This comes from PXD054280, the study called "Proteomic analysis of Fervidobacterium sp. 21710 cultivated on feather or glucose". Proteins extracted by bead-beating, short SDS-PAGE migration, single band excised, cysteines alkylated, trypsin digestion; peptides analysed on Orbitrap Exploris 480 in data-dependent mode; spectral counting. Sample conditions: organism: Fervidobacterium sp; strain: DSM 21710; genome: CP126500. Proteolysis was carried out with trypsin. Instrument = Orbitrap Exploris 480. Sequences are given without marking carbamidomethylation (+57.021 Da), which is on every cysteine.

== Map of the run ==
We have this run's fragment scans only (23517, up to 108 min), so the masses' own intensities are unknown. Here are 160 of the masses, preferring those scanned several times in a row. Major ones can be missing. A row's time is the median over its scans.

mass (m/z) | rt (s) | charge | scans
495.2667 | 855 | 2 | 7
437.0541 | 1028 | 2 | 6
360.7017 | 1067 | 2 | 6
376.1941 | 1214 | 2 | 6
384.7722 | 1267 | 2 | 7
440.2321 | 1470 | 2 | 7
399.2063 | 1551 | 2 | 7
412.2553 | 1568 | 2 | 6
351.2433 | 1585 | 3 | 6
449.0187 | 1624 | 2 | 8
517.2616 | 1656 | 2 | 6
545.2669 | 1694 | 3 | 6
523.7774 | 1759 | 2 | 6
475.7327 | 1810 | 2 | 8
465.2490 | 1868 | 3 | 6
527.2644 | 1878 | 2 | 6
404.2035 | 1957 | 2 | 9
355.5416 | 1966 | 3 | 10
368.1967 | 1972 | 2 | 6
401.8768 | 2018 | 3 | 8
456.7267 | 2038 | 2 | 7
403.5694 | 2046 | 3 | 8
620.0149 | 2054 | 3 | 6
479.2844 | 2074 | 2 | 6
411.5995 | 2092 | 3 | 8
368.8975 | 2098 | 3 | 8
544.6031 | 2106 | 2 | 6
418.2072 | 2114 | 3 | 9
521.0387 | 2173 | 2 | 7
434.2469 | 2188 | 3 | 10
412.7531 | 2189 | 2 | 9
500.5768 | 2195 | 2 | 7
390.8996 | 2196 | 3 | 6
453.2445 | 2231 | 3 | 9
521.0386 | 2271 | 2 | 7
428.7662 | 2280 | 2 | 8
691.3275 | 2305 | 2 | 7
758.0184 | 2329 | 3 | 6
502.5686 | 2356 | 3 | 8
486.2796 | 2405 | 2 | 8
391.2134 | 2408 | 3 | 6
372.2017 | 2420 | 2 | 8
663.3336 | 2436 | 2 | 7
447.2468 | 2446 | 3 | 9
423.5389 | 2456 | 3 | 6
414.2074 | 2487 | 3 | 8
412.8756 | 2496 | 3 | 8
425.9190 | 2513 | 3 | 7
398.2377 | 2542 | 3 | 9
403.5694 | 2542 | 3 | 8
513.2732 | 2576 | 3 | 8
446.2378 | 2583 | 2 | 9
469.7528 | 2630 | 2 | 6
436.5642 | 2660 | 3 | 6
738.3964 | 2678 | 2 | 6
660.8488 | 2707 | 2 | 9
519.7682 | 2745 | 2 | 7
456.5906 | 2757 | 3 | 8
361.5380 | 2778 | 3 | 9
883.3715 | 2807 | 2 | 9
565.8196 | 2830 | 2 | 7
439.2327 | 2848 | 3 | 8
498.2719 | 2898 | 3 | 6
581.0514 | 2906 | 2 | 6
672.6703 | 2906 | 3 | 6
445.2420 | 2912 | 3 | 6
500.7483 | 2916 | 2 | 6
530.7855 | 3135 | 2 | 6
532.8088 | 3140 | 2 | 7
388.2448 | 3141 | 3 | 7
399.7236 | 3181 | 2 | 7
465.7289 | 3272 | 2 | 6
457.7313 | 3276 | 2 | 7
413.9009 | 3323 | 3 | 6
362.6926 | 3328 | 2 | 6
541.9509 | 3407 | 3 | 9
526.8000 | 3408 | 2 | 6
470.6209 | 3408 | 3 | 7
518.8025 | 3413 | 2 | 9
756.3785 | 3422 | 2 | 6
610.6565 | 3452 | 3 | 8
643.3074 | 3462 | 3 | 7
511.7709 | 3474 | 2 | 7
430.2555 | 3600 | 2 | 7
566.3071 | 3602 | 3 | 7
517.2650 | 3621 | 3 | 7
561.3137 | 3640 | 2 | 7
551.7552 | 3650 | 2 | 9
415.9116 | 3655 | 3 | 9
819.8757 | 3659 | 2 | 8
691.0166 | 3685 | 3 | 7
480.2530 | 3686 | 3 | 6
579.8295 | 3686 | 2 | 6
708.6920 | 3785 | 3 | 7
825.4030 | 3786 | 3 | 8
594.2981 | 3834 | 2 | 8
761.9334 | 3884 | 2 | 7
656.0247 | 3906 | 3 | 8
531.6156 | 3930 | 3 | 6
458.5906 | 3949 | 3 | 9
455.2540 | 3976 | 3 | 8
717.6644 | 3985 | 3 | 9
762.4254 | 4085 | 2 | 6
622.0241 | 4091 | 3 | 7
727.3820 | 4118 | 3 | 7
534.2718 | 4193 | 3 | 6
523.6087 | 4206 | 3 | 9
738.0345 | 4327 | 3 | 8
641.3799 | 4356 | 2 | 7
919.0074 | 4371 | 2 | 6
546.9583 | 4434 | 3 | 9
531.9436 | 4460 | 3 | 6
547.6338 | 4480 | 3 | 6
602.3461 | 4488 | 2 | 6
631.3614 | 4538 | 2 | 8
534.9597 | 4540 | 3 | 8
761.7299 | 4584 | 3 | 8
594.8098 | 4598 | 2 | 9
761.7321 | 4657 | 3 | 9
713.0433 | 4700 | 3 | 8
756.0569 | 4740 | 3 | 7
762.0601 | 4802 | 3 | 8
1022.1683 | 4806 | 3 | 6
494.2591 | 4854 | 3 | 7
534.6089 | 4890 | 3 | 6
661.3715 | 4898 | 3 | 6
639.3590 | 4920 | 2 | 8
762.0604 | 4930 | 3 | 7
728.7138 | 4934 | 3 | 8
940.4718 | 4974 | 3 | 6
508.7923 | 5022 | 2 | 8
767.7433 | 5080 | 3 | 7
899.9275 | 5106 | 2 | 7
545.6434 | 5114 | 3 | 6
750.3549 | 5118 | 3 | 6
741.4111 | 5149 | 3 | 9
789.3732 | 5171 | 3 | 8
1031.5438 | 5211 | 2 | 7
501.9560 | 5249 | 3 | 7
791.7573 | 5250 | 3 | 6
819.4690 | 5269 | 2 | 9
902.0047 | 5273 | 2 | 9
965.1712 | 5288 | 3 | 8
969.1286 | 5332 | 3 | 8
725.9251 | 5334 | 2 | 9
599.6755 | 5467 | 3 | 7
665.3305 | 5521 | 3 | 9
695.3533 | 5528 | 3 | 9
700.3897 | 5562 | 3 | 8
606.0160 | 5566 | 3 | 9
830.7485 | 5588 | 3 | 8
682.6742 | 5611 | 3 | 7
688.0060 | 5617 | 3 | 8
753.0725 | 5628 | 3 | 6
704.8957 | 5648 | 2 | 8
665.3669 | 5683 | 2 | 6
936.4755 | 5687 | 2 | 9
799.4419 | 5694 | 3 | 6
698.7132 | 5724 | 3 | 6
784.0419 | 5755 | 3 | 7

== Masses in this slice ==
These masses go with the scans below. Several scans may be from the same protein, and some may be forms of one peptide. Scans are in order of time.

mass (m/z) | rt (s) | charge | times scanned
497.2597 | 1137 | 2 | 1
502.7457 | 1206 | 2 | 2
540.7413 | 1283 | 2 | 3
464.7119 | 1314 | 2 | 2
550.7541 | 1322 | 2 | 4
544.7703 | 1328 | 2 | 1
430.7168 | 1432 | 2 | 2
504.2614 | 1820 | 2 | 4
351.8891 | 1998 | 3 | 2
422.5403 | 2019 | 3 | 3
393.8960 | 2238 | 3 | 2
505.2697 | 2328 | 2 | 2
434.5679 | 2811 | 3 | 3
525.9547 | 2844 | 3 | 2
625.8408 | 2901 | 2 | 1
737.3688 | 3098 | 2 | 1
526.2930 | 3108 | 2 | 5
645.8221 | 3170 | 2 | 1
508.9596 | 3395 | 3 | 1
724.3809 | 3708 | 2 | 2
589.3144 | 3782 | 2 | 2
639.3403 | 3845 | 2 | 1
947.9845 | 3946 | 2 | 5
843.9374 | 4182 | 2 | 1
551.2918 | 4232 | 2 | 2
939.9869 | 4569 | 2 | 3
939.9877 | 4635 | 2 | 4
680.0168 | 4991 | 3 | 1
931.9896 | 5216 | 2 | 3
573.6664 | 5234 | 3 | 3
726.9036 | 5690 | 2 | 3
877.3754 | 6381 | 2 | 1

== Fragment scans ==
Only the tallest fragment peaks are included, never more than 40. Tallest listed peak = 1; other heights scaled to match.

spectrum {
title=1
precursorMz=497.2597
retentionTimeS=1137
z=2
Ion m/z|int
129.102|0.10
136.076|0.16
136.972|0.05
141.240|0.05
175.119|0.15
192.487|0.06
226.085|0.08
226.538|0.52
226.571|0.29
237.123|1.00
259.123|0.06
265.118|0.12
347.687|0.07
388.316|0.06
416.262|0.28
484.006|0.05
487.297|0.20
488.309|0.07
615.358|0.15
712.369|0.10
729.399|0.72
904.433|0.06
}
Call: TYNQAGIAR (confidence 99%)
Fragment matches: 175.119 y1; 416.262 y4; 487.297 y5; 615.358 y6; 729.399 y7; 265.118 b2; 712.369 y7-NH3; 237.123 a2; 136.076 imm Y

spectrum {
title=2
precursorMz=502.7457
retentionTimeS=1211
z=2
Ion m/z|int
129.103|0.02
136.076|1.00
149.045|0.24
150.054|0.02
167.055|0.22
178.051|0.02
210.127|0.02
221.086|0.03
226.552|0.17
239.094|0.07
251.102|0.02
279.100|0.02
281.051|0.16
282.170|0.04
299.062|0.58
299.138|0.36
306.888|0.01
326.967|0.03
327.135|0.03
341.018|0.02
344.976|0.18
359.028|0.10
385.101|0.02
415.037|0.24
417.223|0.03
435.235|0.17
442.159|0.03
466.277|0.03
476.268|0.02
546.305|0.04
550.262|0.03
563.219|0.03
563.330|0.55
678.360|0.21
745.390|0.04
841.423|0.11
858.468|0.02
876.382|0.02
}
Call: YYDPYRK (confidence 95%)
Fragment matches: 466.277 y3; 563.330 y4; 282.170 y4++; 678.360 y5; 841.423 y6; 327.135 b2; 442.159 b3; 129.103 y1-H2O; 546.305 y4-NH3; 299.138 a2; 251.102 internal YD-CO; 279.100 internal YD; 417.223 internal PYR; 136.076 imm Y

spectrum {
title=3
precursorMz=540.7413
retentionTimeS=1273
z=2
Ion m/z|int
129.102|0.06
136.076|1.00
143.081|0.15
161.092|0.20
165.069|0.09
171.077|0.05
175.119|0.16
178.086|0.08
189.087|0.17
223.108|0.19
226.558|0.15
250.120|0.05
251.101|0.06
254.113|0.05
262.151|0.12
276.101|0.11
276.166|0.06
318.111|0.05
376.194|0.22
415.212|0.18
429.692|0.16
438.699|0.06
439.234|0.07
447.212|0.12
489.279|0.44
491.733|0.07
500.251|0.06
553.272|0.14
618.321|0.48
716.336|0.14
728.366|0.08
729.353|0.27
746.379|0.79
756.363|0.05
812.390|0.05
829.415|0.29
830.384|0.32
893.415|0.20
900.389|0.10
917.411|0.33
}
Call: YSNYNYTR (confidence 99%)
Fragment matches: 175.119 y1; 276.166 y2; 439.234 y3; 553.272 y4; 716.336 y5; 830.384 y6; 917.411 y7; 251.101 b2; 900.389 y7-NH3; 223.108 a2; 136.076 imm Y

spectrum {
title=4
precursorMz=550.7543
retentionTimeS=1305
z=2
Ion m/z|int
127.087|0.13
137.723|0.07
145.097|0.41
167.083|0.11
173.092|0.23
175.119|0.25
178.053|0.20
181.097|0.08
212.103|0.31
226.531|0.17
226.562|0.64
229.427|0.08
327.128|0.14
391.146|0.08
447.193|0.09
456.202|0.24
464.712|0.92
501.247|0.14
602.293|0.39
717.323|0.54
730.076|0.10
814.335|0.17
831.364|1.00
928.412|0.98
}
Call: ATPNDTYYR (confidence 99%)
Fragment matches: 175.119 y1; 501.247 y3; 602.293 y4; 717.323 y5; 831.364 y6; 928.412 y7; 464.712 y7++; 173.092 b2; 814.335 y6-NH3; 456.202 y7-NH3++; 145.097 a2; 212.103 internal PN; 327.128 internal PND

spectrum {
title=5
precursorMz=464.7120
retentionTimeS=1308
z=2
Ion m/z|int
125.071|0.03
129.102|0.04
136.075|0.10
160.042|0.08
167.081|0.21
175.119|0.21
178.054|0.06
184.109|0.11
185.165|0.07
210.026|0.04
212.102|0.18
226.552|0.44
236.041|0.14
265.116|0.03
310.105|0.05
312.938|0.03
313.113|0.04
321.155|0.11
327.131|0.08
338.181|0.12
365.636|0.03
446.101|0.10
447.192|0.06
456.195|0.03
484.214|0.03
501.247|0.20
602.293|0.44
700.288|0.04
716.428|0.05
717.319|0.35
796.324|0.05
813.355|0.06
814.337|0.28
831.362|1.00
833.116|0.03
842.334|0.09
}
Relative to scan 4, the neutral mass is about 172.08 Da lighter. The peaks in common include scan 4's y1, y3, y4, y5 and y6.
Call: PNDTYYR (confidence 99%)
Fragment matches: 175.119 y1; 338.181 y2; 501.247 y3; 602.293 y4; 717.319 y5; 831.362 y6; 212.102 b2; 327.131 b3; 321.155 y2-NH3; 484.214 y3-NH3; 700.288 y5-NH3; 813.355 y6-H2O; 814.337 y6-NH3; 310.105 b3-NH3; 184.109 a2; 456.195 prec-NH3++; 265.116 internal TY; 136.075 imm Y

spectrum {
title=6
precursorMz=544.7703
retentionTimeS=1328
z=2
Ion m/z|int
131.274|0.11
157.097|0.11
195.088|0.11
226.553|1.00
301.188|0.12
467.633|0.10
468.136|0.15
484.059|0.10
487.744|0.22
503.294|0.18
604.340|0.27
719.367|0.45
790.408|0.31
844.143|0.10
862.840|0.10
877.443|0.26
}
Call: GGPSADTGLTGR (confidence 99%)
Fragment matches: 503.294 y5; 604.340 y6; 719.367 y7; 790.408 y8; 877.443 y9; 487.744 y10++

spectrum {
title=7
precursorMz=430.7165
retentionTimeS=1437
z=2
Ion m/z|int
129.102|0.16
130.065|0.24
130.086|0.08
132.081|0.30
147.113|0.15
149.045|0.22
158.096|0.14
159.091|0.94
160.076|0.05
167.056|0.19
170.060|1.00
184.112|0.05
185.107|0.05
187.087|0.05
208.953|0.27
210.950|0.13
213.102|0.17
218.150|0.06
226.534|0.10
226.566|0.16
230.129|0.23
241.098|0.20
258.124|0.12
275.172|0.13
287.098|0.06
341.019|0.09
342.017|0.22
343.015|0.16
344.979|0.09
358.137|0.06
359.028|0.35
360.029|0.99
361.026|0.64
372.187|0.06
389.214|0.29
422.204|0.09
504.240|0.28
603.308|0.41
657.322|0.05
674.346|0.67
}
Call: WAVDNGAK (confidence 99%)
Fragment matches: 147.113 y1; 218.150 y2; 275.172 y3; 389.214 y4; 504.240 y5; 603.308 y6; 674.346 y7; 258.124 b2; 129.102 y1-H2O; 130.086 y1-NH3; 372.187 y4-NH3; 657.322 y7-NH3; 230.129 a2; 422.204 prec-NH3++; 287.098 internal DNG; 358.137 internal DNGA; 159.091 imm W

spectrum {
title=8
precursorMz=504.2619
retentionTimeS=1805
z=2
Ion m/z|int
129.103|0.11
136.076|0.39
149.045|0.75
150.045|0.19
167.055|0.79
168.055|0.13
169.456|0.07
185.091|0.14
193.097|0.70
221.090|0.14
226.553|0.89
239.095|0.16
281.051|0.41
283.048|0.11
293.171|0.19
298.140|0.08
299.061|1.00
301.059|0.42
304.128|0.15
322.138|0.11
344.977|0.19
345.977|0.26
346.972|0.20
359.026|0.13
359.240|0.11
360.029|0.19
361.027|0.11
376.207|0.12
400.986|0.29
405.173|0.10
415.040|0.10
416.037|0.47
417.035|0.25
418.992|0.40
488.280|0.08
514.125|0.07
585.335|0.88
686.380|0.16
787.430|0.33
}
Call: GYTTPEAIR (confidence 99%)
Fragment matches: 359.240 y3; 488.280 y4; 585.335 y5; 293.171 y5++; 686.380 y6; 787.430 y7; 221.090 b2; 322.138 b3; 304.128 b3-H2O; 405.173 b4-H2O; 193.097 a2; 298.140 internal PEA; 136.076 imm Y

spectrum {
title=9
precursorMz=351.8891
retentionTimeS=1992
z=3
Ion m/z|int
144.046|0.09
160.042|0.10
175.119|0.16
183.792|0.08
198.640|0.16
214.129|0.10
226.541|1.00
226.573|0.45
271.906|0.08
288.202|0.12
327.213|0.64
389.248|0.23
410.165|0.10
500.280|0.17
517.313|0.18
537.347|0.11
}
Call: GRLPLQTLR (confidence 99%)
Fragment matches: 175.119 y1; 288.202 y2; 389.248 y3; 517.313 y4; 214.129 b2; 327.213 b3; 537.347 b5; 500.280 y4-NH3

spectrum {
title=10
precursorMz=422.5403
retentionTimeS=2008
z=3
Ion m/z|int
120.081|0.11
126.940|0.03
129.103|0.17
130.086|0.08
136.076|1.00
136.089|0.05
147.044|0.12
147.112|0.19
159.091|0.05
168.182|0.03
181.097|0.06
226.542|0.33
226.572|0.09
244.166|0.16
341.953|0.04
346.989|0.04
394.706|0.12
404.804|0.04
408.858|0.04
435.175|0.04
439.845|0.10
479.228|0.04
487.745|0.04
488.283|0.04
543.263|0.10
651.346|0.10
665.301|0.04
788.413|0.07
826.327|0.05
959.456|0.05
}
Call: YQWHYNNIK (confidence 99%)
Fragment matches: 147.112 y1; 488.283 y4; 651.346 y5; 394.706 y6++; 487.745 y7++; 129.103 y1-H2O; 130.086 y1-NH3; 479.228 y7-NH3++; 543.263 y8-NH3++; 136.076 imm Y; 159.091 imm W

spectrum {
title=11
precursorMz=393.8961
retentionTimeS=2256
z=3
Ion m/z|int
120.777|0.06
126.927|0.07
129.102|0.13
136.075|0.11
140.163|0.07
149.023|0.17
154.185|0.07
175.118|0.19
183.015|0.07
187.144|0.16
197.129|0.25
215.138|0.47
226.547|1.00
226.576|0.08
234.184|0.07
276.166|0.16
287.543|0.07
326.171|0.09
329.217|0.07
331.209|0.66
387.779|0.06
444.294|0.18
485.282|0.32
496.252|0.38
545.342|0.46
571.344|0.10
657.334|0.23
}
Call: KTVLEIGYTR (confidence 99%)
Fragment matches: 175.118 y1; 276.166 y2; 496.252 y4; 329.217 b3; 571.344 b5; 136.075 imm Y

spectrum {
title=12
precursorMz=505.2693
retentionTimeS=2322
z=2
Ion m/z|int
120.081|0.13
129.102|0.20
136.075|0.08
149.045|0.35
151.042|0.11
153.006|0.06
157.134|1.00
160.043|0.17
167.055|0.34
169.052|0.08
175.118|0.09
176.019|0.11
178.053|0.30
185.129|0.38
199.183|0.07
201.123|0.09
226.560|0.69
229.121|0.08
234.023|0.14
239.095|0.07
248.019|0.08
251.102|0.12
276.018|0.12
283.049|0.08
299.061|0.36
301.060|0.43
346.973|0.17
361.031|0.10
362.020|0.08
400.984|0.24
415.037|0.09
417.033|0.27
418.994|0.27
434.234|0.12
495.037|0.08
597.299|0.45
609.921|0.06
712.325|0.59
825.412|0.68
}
Call: AIIDYSTAR (confidence 99%)
Fragment matches: 175.118 y1; 434.234 y4; 597.299 y5; 712.325 y6; 825.412 y7; 185.129 b2; 157.134 a2; 136.075 imm Y

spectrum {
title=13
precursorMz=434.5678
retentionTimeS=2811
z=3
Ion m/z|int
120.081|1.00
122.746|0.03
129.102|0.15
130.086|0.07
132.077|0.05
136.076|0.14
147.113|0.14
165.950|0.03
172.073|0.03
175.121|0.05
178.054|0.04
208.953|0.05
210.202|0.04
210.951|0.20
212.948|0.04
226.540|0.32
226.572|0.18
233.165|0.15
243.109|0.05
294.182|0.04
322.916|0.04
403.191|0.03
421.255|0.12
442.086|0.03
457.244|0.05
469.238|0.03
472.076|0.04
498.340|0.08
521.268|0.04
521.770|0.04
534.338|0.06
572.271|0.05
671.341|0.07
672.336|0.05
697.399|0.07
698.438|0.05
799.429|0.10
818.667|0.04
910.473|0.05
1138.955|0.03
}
Call: FLNQKVDYFK (confidence 99%)
Fragment matches: 147.113 y1; 294.182 y2; 457.244 y3; 572.271 y4; 671.341 y5; 799.429 y6; 521.268 y8++; 129.102 y1-H2O; 130.086 y1-NH3; 910.473 y7-NH3; 233.165 a2; 243.109 internal NQ; 120.081 imm F; 136.076 imm Y; 521.770 y8++ M+1

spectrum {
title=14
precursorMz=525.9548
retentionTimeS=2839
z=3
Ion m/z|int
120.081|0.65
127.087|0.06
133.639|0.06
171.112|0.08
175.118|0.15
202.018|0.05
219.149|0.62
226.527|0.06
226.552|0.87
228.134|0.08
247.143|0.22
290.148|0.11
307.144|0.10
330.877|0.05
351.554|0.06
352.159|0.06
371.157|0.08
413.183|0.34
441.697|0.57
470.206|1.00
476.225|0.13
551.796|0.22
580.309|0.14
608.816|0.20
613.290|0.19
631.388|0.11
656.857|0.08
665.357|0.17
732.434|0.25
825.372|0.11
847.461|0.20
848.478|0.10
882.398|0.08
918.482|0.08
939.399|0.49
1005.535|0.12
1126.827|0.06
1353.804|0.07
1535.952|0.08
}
Call: FVLGGPSADTGLTGRK (confidence 99%)
Fragment matches: 631.388 y6; 732.434 y7; 847.461 y8; 1005.535 y10; 551.796 y11++; 580.309 y12++; 608.816 y13++; 665.357 y14++; 247.143 b2; 219.149 a2; 228.134 internal LGG; 371.157 internal PSAD; 120.081 imm F

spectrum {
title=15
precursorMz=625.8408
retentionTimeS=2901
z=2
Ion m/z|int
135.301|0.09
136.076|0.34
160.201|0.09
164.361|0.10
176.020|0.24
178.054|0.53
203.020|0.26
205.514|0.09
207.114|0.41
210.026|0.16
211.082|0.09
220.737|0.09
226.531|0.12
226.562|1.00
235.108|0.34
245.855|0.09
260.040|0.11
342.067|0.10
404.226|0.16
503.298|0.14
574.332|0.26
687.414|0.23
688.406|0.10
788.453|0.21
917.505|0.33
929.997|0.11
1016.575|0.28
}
Call: AYVETIAVGATR (confidence 99%)
Fragment matches: 404.226 y4; 503.298 y5; 574.332 y6; 687.414 y7; 917.505 y9; 1016.575 y10; 235.108 b2; 207.114 a2; 136.076 imm Y

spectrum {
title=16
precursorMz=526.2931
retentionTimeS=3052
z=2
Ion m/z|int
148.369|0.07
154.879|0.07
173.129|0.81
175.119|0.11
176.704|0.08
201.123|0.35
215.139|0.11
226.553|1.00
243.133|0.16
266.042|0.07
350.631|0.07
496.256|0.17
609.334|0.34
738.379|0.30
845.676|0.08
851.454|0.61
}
Relative to scan 11, the neutral mass is about 128.09 Da lighter. Recurring here: scan 11's y1 and y4. Shifted by that mass: that scan's b3 to 201.123 (b2 here).
Call: TVLEIGYTR (confidence 99%)
Fragment matches: 175.119 y1; 496.256 y4; 609.334 y5; 738.379 y6; 851.454 y7; 201.123 b2; 173.129 a2; 215.139 internal LE-CO; 243.133 internal LE

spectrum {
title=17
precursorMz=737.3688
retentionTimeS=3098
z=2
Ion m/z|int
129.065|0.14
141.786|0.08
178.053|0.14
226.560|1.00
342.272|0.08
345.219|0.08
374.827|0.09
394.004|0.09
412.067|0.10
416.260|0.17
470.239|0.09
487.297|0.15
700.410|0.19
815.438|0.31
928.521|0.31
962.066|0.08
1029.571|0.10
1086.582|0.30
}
Call: GADGSGTLDNVAAGIR (confidence 99%)
Fragment matches: 345.219 y3; 416.260 y4; 487.297 y5; 700.410 y7; 815.438 y8; 928.521 y9; 1029.571 y10; 1086.582 y11; 129.065 b2

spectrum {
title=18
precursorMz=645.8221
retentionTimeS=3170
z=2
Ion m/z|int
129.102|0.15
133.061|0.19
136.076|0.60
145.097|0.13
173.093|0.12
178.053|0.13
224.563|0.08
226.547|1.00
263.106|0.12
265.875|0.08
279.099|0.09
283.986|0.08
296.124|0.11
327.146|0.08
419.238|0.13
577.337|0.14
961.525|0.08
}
Call: TAYKIPGYTYN (confidence 90%)
Fragment matches: 133.061 y1; 296.124 y2; 173.093 b2; 577.337 b5; 279.099 y2-NH3; 145.097 a2; 136.076 imm Y

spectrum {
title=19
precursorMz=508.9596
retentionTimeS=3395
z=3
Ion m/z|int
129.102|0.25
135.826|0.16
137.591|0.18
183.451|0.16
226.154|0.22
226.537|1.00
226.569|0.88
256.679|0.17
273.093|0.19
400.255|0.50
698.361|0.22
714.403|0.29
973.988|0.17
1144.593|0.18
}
Call: TEKPELLNSLPGVK (confidence 60%)
Fragment matches: 400.255 y4; 714.403 y7; 698.361 b6; 129.102 y1-H2O

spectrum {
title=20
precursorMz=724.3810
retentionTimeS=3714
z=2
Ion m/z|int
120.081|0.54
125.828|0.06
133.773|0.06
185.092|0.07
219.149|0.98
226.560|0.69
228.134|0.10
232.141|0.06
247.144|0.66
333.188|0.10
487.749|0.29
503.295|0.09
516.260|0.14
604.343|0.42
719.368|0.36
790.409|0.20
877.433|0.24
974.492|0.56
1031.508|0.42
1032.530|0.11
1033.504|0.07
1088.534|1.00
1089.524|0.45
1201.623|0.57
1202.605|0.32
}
Compared with scan 14, this peptide measures about 128.10 Da lighter. The peaks in common include scan 14's b2. Moved by the same mass, divided by the ion's charge: scan 14's y6 to 503.295 (y5 here), y7 to 604.343 (y6 here), y8 to 719.368 (y7 here), y10 to 877.433 (y9 here), y11++ to 487.749 (y10++ here).
Call: FVLGGPSADTGLTGR (confidence 99%)
Fragment matches: 232.141 y2; 333.188 y3; 503.295 y5; 604.343 y6; 719.368 y7; 790.409 y8; 877.433 y9; 974.492 y10; 487.749 y10++; 1031.508 y11; 516.260 y11++; 1088.534 y12; 1201.623 y13; 247.144 b2; 219.149 a2; 185.092 internal PS; 228.134 internal LGG; 120.081 imm F

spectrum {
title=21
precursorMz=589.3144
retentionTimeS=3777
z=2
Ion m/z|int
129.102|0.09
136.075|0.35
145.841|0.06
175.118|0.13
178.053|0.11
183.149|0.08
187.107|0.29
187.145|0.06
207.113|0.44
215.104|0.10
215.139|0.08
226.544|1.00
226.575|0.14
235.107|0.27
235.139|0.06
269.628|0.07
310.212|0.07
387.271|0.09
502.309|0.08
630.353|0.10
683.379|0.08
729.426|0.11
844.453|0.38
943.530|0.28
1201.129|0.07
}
Call: AYVDVQDIVR (confidence 99%)
Fragment matches: 175.118 y1; 387.271 y3; 630.353 y5; 729.426 y6; 844.453 y7; 943.530 y8; 235.107 b2; 207.113 a2; 187.107 internal VD-CO; 215.104 internal VD; 136.075 imm Y

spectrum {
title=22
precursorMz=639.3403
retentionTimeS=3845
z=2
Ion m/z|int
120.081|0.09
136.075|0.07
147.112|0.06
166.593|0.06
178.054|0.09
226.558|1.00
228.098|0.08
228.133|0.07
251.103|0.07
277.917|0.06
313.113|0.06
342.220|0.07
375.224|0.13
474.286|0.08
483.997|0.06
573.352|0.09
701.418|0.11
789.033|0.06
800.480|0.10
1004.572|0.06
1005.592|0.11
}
Call: DGTGFVQVVVEK (confidence 99%)
Fragment matches: 147.112 y1; 375.224 y3; 474.286 y4; 573.352 y5; 701.418 y6; 800.480 y7; 1004.572 y9; 313.113 b4-H2O; 120.081 imm F

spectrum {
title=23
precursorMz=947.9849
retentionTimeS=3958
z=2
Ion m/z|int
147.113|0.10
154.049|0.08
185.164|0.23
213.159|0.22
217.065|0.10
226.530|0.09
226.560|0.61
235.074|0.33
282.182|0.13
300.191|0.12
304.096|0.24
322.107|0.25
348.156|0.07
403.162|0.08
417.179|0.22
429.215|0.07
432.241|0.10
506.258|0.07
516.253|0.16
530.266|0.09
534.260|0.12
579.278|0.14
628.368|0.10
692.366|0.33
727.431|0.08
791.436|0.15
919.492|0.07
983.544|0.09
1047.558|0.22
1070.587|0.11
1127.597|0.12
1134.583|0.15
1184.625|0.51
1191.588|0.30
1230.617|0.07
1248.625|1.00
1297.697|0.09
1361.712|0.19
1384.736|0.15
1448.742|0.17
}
Call: IVSM[Oxidation]SLGGSGAQVLM[Oxidation]DAVK (confidence 99%)
Fragment matches: 147.113 y1; 432.241 y4; 579.278 y5; 692.366 y6; 791.436 y7; 919.492 y8; 1047.558 y10; 1134.583 y11; 1248.625 y13; 1361.712 y14; 1448.742 y15; 213.159 b2; 300.191 b3; 534.260 b5; 628.368 y6-CH4SO; 727.431 y7-CH4SO; 1070.587 y11-CH4SO; 1184.625 y13-CH4SO; 1230.617 y13-H2O; 1384.736 y15-CH4SO; 282.182 b3-H2O; 429.215 b4-H2O; 516.253 b5-H2O; 185.164 a2; 217.065 internal SM[Oxidation]-H2O; 235.074 internal SM[Oxidation]; 304.096 internal SM[Oxidation]S-H2O; 322.107 internal SM[Oxidation]S; 348.156 internal M[Oxidation]SL

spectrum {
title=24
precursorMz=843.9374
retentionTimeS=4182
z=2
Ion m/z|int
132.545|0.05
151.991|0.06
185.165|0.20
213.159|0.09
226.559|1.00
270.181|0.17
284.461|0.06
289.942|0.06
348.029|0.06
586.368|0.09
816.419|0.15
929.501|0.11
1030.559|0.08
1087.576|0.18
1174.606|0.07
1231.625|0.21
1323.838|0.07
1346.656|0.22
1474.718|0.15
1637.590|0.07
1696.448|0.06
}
Call: VLGADGSGTLDN[Deamidated]VAAGIR (confidence 98%)
Fragment matches: 586.368 y6; 816.419 y8; 929.501 y9; 1030.559 y10; 1087.576 y11; 1174.606 y12; 1231.625 y13; 1346.656 y14; 1474.718 y16; 213.159 b2; 270.181 b3; 185.165 a2

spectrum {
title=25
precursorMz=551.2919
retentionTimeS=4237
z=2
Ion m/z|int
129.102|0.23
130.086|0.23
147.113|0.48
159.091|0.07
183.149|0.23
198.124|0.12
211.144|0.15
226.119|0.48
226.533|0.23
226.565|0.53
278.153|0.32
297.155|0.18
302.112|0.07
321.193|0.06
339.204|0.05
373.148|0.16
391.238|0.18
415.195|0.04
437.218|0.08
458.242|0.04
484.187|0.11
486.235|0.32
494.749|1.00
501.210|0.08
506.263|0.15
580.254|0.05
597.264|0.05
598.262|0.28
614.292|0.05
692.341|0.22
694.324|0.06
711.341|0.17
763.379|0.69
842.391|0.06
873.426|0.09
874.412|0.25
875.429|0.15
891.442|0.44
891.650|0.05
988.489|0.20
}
Call: LPQAWDIMK (confidence 99%)
Fragment matches: 147.113 y1; 278.153 y2; 391.238 y3; 506.263 y4; 692.341 y5; 763.379 y6; 891.442 y7; 988.489 y8; 494.749 y8++; 211.144 b2; 339.204 b3; 711.341 b6; 129.102 y1-H2O; 130.086 y1-NH3; 873.426 y7-H2O; 874.412 y7-NH3; 437.218 y7-H2O++; 486.235 y8-NH3++; 321.193 b3-H2O; 694.324 b6-NH3; 183.149 a2; 198.124 internal PQ-CO; 226.119 internal PQ; 297.155 internal PQA; 302.112 internal WD; 373.148 internal AWD; 415.195 internal WDI; 501.210 internal QAWD; 598.262 internal PQAWD; 159.091 imm W

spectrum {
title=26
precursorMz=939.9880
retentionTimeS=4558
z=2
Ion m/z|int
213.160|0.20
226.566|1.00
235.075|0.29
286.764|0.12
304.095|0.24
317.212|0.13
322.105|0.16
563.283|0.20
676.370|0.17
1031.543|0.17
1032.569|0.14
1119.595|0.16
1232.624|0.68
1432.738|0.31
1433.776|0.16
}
Against scan 23, the neutral mass is about 15.99 Da lighter. Recurring here: scan 23's b2. Shifted by that mass: that scan's y5 to 563.283, y6 to 676.370, y10 to 1031.543, y13 to 1232.624, y15 to 1432.738.
Call: IVSM[Oxidation]SLGGSGAQVLMDAVK (confidence 90%)
Fragment matches: 317.212 y3; 563.283 y5; 676.370 y6; 1031.543 y10; 1232.624 y13; 1432.738 y15; 213.160 b2; 235.075 internal SM[Oxidation]; 304.095 internal SM[Oxidation]S-H2O; 322.105 internal SM[Oxidation]S

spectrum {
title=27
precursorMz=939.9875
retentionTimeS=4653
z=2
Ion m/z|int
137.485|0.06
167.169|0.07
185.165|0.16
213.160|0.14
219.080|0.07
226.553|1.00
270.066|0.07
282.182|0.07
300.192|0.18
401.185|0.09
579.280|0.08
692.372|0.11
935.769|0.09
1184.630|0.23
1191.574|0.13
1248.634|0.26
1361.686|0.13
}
Against scan 23, the neutral mass is about 15.99 Da lighter. Shared peaks include that scan's b2, b3, y5, y6, y13 and y14.
Call: IVSMSLGGSGAQVLM[Oxidation]DAVK (confidence 90%)
Fragment matches: 579.280 y5; 692.372 y6; 1248.634 y13; 1361.686 y14; 213.160 b2; 300.192 b3; 1184.630 y13-CH4SO; 282.182 b3-H2O; 185.165 a2

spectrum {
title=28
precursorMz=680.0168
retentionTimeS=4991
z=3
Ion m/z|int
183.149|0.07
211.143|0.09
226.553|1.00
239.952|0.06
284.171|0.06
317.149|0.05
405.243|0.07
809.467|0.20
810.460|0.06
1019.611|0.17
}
Call: ATNETEELMPLPIMLAHK (confidence 60%)
Fragment matches: 284.171 y2; 809.467 y7; 405.243 y7++; 1019.611 y9

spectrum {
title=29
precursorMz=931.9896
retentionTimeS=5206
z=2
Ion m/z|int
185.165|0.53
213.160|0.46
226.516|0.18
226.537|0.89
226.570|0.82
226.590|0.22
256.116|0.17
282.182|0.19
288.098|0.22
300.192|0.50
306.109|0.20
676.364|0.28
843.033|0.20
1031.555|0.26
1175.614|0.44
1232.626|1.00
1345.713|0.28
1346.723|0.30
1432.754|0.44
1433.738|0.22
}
Compared with scan 27, the neutral mass is about 16.00 Da lighter. Shared peaks include scan 27's b2 and b3. Shifted by that mass: scan 27's y6 to 676.364, y13 to 1232.626, y14 to 1345.713.
Call: IVSMSLGGSGAQVLMDAVK (confidence 90%)
Fragment matches: 676.364 y6; 1031.555 y10; 1175.614 y12; 1232.626 y13; 1345.713 y14; 1432.754 y15; 213.160 b2; 300.192 b3; 282.182 b3-H2O; 185.165 a2; 306.109 internal SMS; 1346.723 y14 M+1

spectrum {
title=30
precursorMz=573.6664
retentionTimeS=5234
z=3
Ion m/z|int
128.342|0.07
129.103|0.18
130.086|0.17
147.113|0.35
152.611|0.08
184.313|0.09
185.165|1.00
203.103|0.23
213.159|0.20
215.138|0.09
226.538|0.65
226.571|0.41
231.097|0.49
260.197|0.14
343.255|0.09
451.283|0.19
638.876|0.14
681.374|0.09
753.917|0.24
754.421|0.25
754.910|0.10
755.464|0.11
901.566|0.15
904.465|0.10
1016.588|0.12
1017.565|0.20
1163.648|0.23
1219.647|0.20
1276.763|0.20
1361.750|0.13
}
Call: VITELFDFRPGAIIK (confidence 99%)
Fragment matches: 147.113 y1; 260.197 y2; 901.566 y8; 451.283 y8++; 1016.588 y9; 1163.648 y10; 638.876 y11++; 753.917 y13++; 213.159 b2; 129.103 y1-H2O; 130.086 y1-NH3; 185.165 a2; 203.103 internal TE-CO; 215.138 internal IT; 231.097 internal TE; 754.421 y13++ M+1

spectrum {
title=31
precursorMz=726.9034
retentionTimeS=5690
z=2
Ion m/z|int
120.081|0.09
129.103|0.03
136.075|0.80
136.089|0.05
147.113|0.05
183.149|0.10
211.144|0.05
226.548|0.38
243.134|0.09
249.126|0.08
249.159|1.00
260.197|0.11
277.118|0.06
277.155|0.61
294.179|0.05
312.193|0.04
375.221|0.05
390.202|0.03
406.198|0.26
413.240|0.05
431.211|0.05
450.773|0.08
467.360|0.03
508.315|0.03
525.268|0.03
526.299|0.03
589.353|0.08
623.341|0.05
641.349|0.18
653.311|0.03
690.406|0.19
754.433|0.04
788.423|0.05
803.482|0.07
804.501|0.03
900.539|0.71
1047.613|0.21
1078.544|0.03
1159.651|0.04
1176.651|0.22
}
Call: YLEFPITTLDLK (confidence 99%)
Fragment matches: 147.113 y1; 260.197 y2; 375.221 y3; 589.353 y5; 690.406 y6; 803.482 y7; 900.539 y8; 450.773 y8++; 1047.613 y9; 1176.651 y10; 277.155 b2; 406.198 b3; 129.103 y1-H2O; 249.159 a2; 183.149 internal PI-CO; 211.144 internal PI; 243.134 internal LE; 277.118 internal EF; 294.179 internal PIT-H2O; 312.193 internal PIT; 390.202 internal LEF; 413.240 internal PITT; 431.211 internal TTLD; 641.349 internal PITTLD; 120.081 imm F; 136.075 imm Y

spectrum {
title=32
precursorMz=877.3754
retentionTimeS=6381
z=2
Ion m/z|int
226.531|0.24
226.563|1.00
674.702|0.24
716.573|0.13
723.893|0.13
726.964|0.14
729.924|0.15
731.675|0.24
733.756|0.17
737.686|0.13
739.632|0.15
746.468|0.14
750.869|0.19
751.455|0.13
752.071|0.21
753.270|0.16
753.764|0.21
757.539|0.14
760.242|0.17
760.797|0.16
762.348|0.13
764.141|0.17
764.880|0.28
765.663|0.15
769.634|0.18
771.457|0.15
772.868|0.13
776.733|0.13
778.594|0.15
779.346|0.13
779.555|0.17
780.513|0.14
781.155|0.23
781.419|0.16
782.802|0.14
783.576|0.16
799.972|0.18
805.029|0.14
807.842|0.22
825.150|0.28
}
Call: none found

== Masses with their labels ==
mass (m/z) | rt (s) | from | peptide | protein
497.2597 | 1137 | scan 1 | TYNQAGIAR | rpsC
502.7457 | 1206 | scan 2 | YYDPYRK | a variant or close relative of Peptidase S8 (A0A172T4U2)
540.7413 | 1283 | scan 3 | YSNYNYTR | Peptidase S8 (A0A172T4U2)
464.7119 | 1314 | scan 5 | PNDTYYR | Peptidase S8 (A0A172T4U2)
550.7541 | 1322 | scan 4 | ATPNDTYYR | Peptidase S8 (A0A172T4U2)
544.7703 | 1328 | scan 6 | GGPSADTGLTGR | metK
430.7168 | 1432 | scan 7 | WAVDNGAK | Peptidase S8 (A0A172T4U2)
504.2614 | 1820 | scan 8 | GYTTPEAIR | Peptidase S8 (A0A172T4U2)
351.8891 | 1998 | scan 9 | GRLPLQTLR | rpsC
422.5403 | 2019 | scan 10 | YQWHYNNIK | Peptidase S8 (A0A172T4U2)
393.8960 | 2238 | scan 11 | KTVLEIGYTR | metK
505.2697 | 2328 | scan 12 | AIIDYSTAR | rpsC
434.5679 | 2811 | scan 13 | FLNQKVDYFK | Uncharacterized protein (A0A7V4KDZ0)
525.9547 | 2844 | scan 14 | FVLGGPSADTGLTGRK | metK
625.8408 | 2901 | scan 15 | AYVETIAVGATR | Peptidase S8 (A0A172T4U2)
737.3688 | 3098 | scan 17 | GADGSGTLDNVAAGIR | Peptidase S8 (A0A172T4U2)
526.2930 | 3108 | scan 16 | TVLEIGYTR | metK
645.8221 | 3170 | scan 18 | TAYKIPGYTYN | Peptidase S8 (A0A172T4U2)
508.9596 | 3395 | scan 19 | TEKPELLNSLPGVK (uncertain) | Peptidase S8 (A0A172T4U2), if the peptide is right
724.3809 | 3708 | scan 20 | FVLGGPSADTGLTGR | metK
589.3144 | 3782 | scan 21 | AYVDVQDIVR | metK
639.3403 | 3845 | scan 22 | DGTGFVQVVVEK | asnC
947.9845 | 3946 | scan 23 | IVSM[Oxidation]SLGGSGAQVLM[Oxidation]DAVK | Peptidase S8 (A0A172T4U2)
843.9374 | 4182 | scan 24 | VLGADGSGTLDN[Deamidated]VAAGIR | Peptidase S8 (A0A172T4U2)
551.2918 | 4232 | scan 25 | LPQAWDIMK | Peptidase S8 (A0A172T4U2)
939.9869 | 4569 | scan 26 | IVSM[Oxidation]SLGGSGAQVLMDAVK | Peptidase S8 (A0A172T4U2)
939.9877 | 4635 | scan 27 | IVSMSLGGSGAQVLM[Oxidation]DAVK | Peptidase S8 (A0A172T4U2)
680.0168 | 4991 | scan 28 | ATNETEELMPLPIMLAHK (uncertain) | metK, if the peptide is right
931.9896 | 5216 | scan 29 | IVSMSLGGSGAQVLMDAVK | Peptidase S8 (A0A172T4U2)
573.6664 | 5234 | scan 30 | VITELFDFRPGAIIK | metK
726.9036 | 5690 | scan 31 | YLEFPITTLDLK | Uncharacterized protein (A0A7V4KDZ0)
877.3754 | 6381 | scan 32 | unlabelled | -

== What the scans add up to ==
- Scans 1, 9 and 12: 3 peptides of Small ribosomal subunit protein uS3 (rpsC, A0A832IK03, Fervidobacterium pennivorans). These scans cover residues 45-53 and 171-188 of its 209 residues.
- Scans 2, 3, 4, 5, 7, 8, 10, 15, 17, 18, 23, 24, 25, 26, 27 and 29: 13 peptides of Peptidase S8 (JM64_08650, A0A172T4U2, Fervidobacterium pennivorans) or of its close relatives. Scan 19 may belong here too.
- Scans 6, 11, 14, 16, 20, 21 and 30: 7 peptides of S-adenosylmethionine synthase (metK, A0A7C4RY20, Fervidobacterium pennivorans). These scans cover residues 60-79, 242-257 and 340-354 of its 396 residues. Scan 28 may belong here too.
- Scans 13 and 31: 2 peptides of Uncharacterized protein (ENT78_07610, A0A7V4KDZ0, Fervidobacterium pennivorans). These scans cover residues 39-50 and 246-255 of its 833 residues.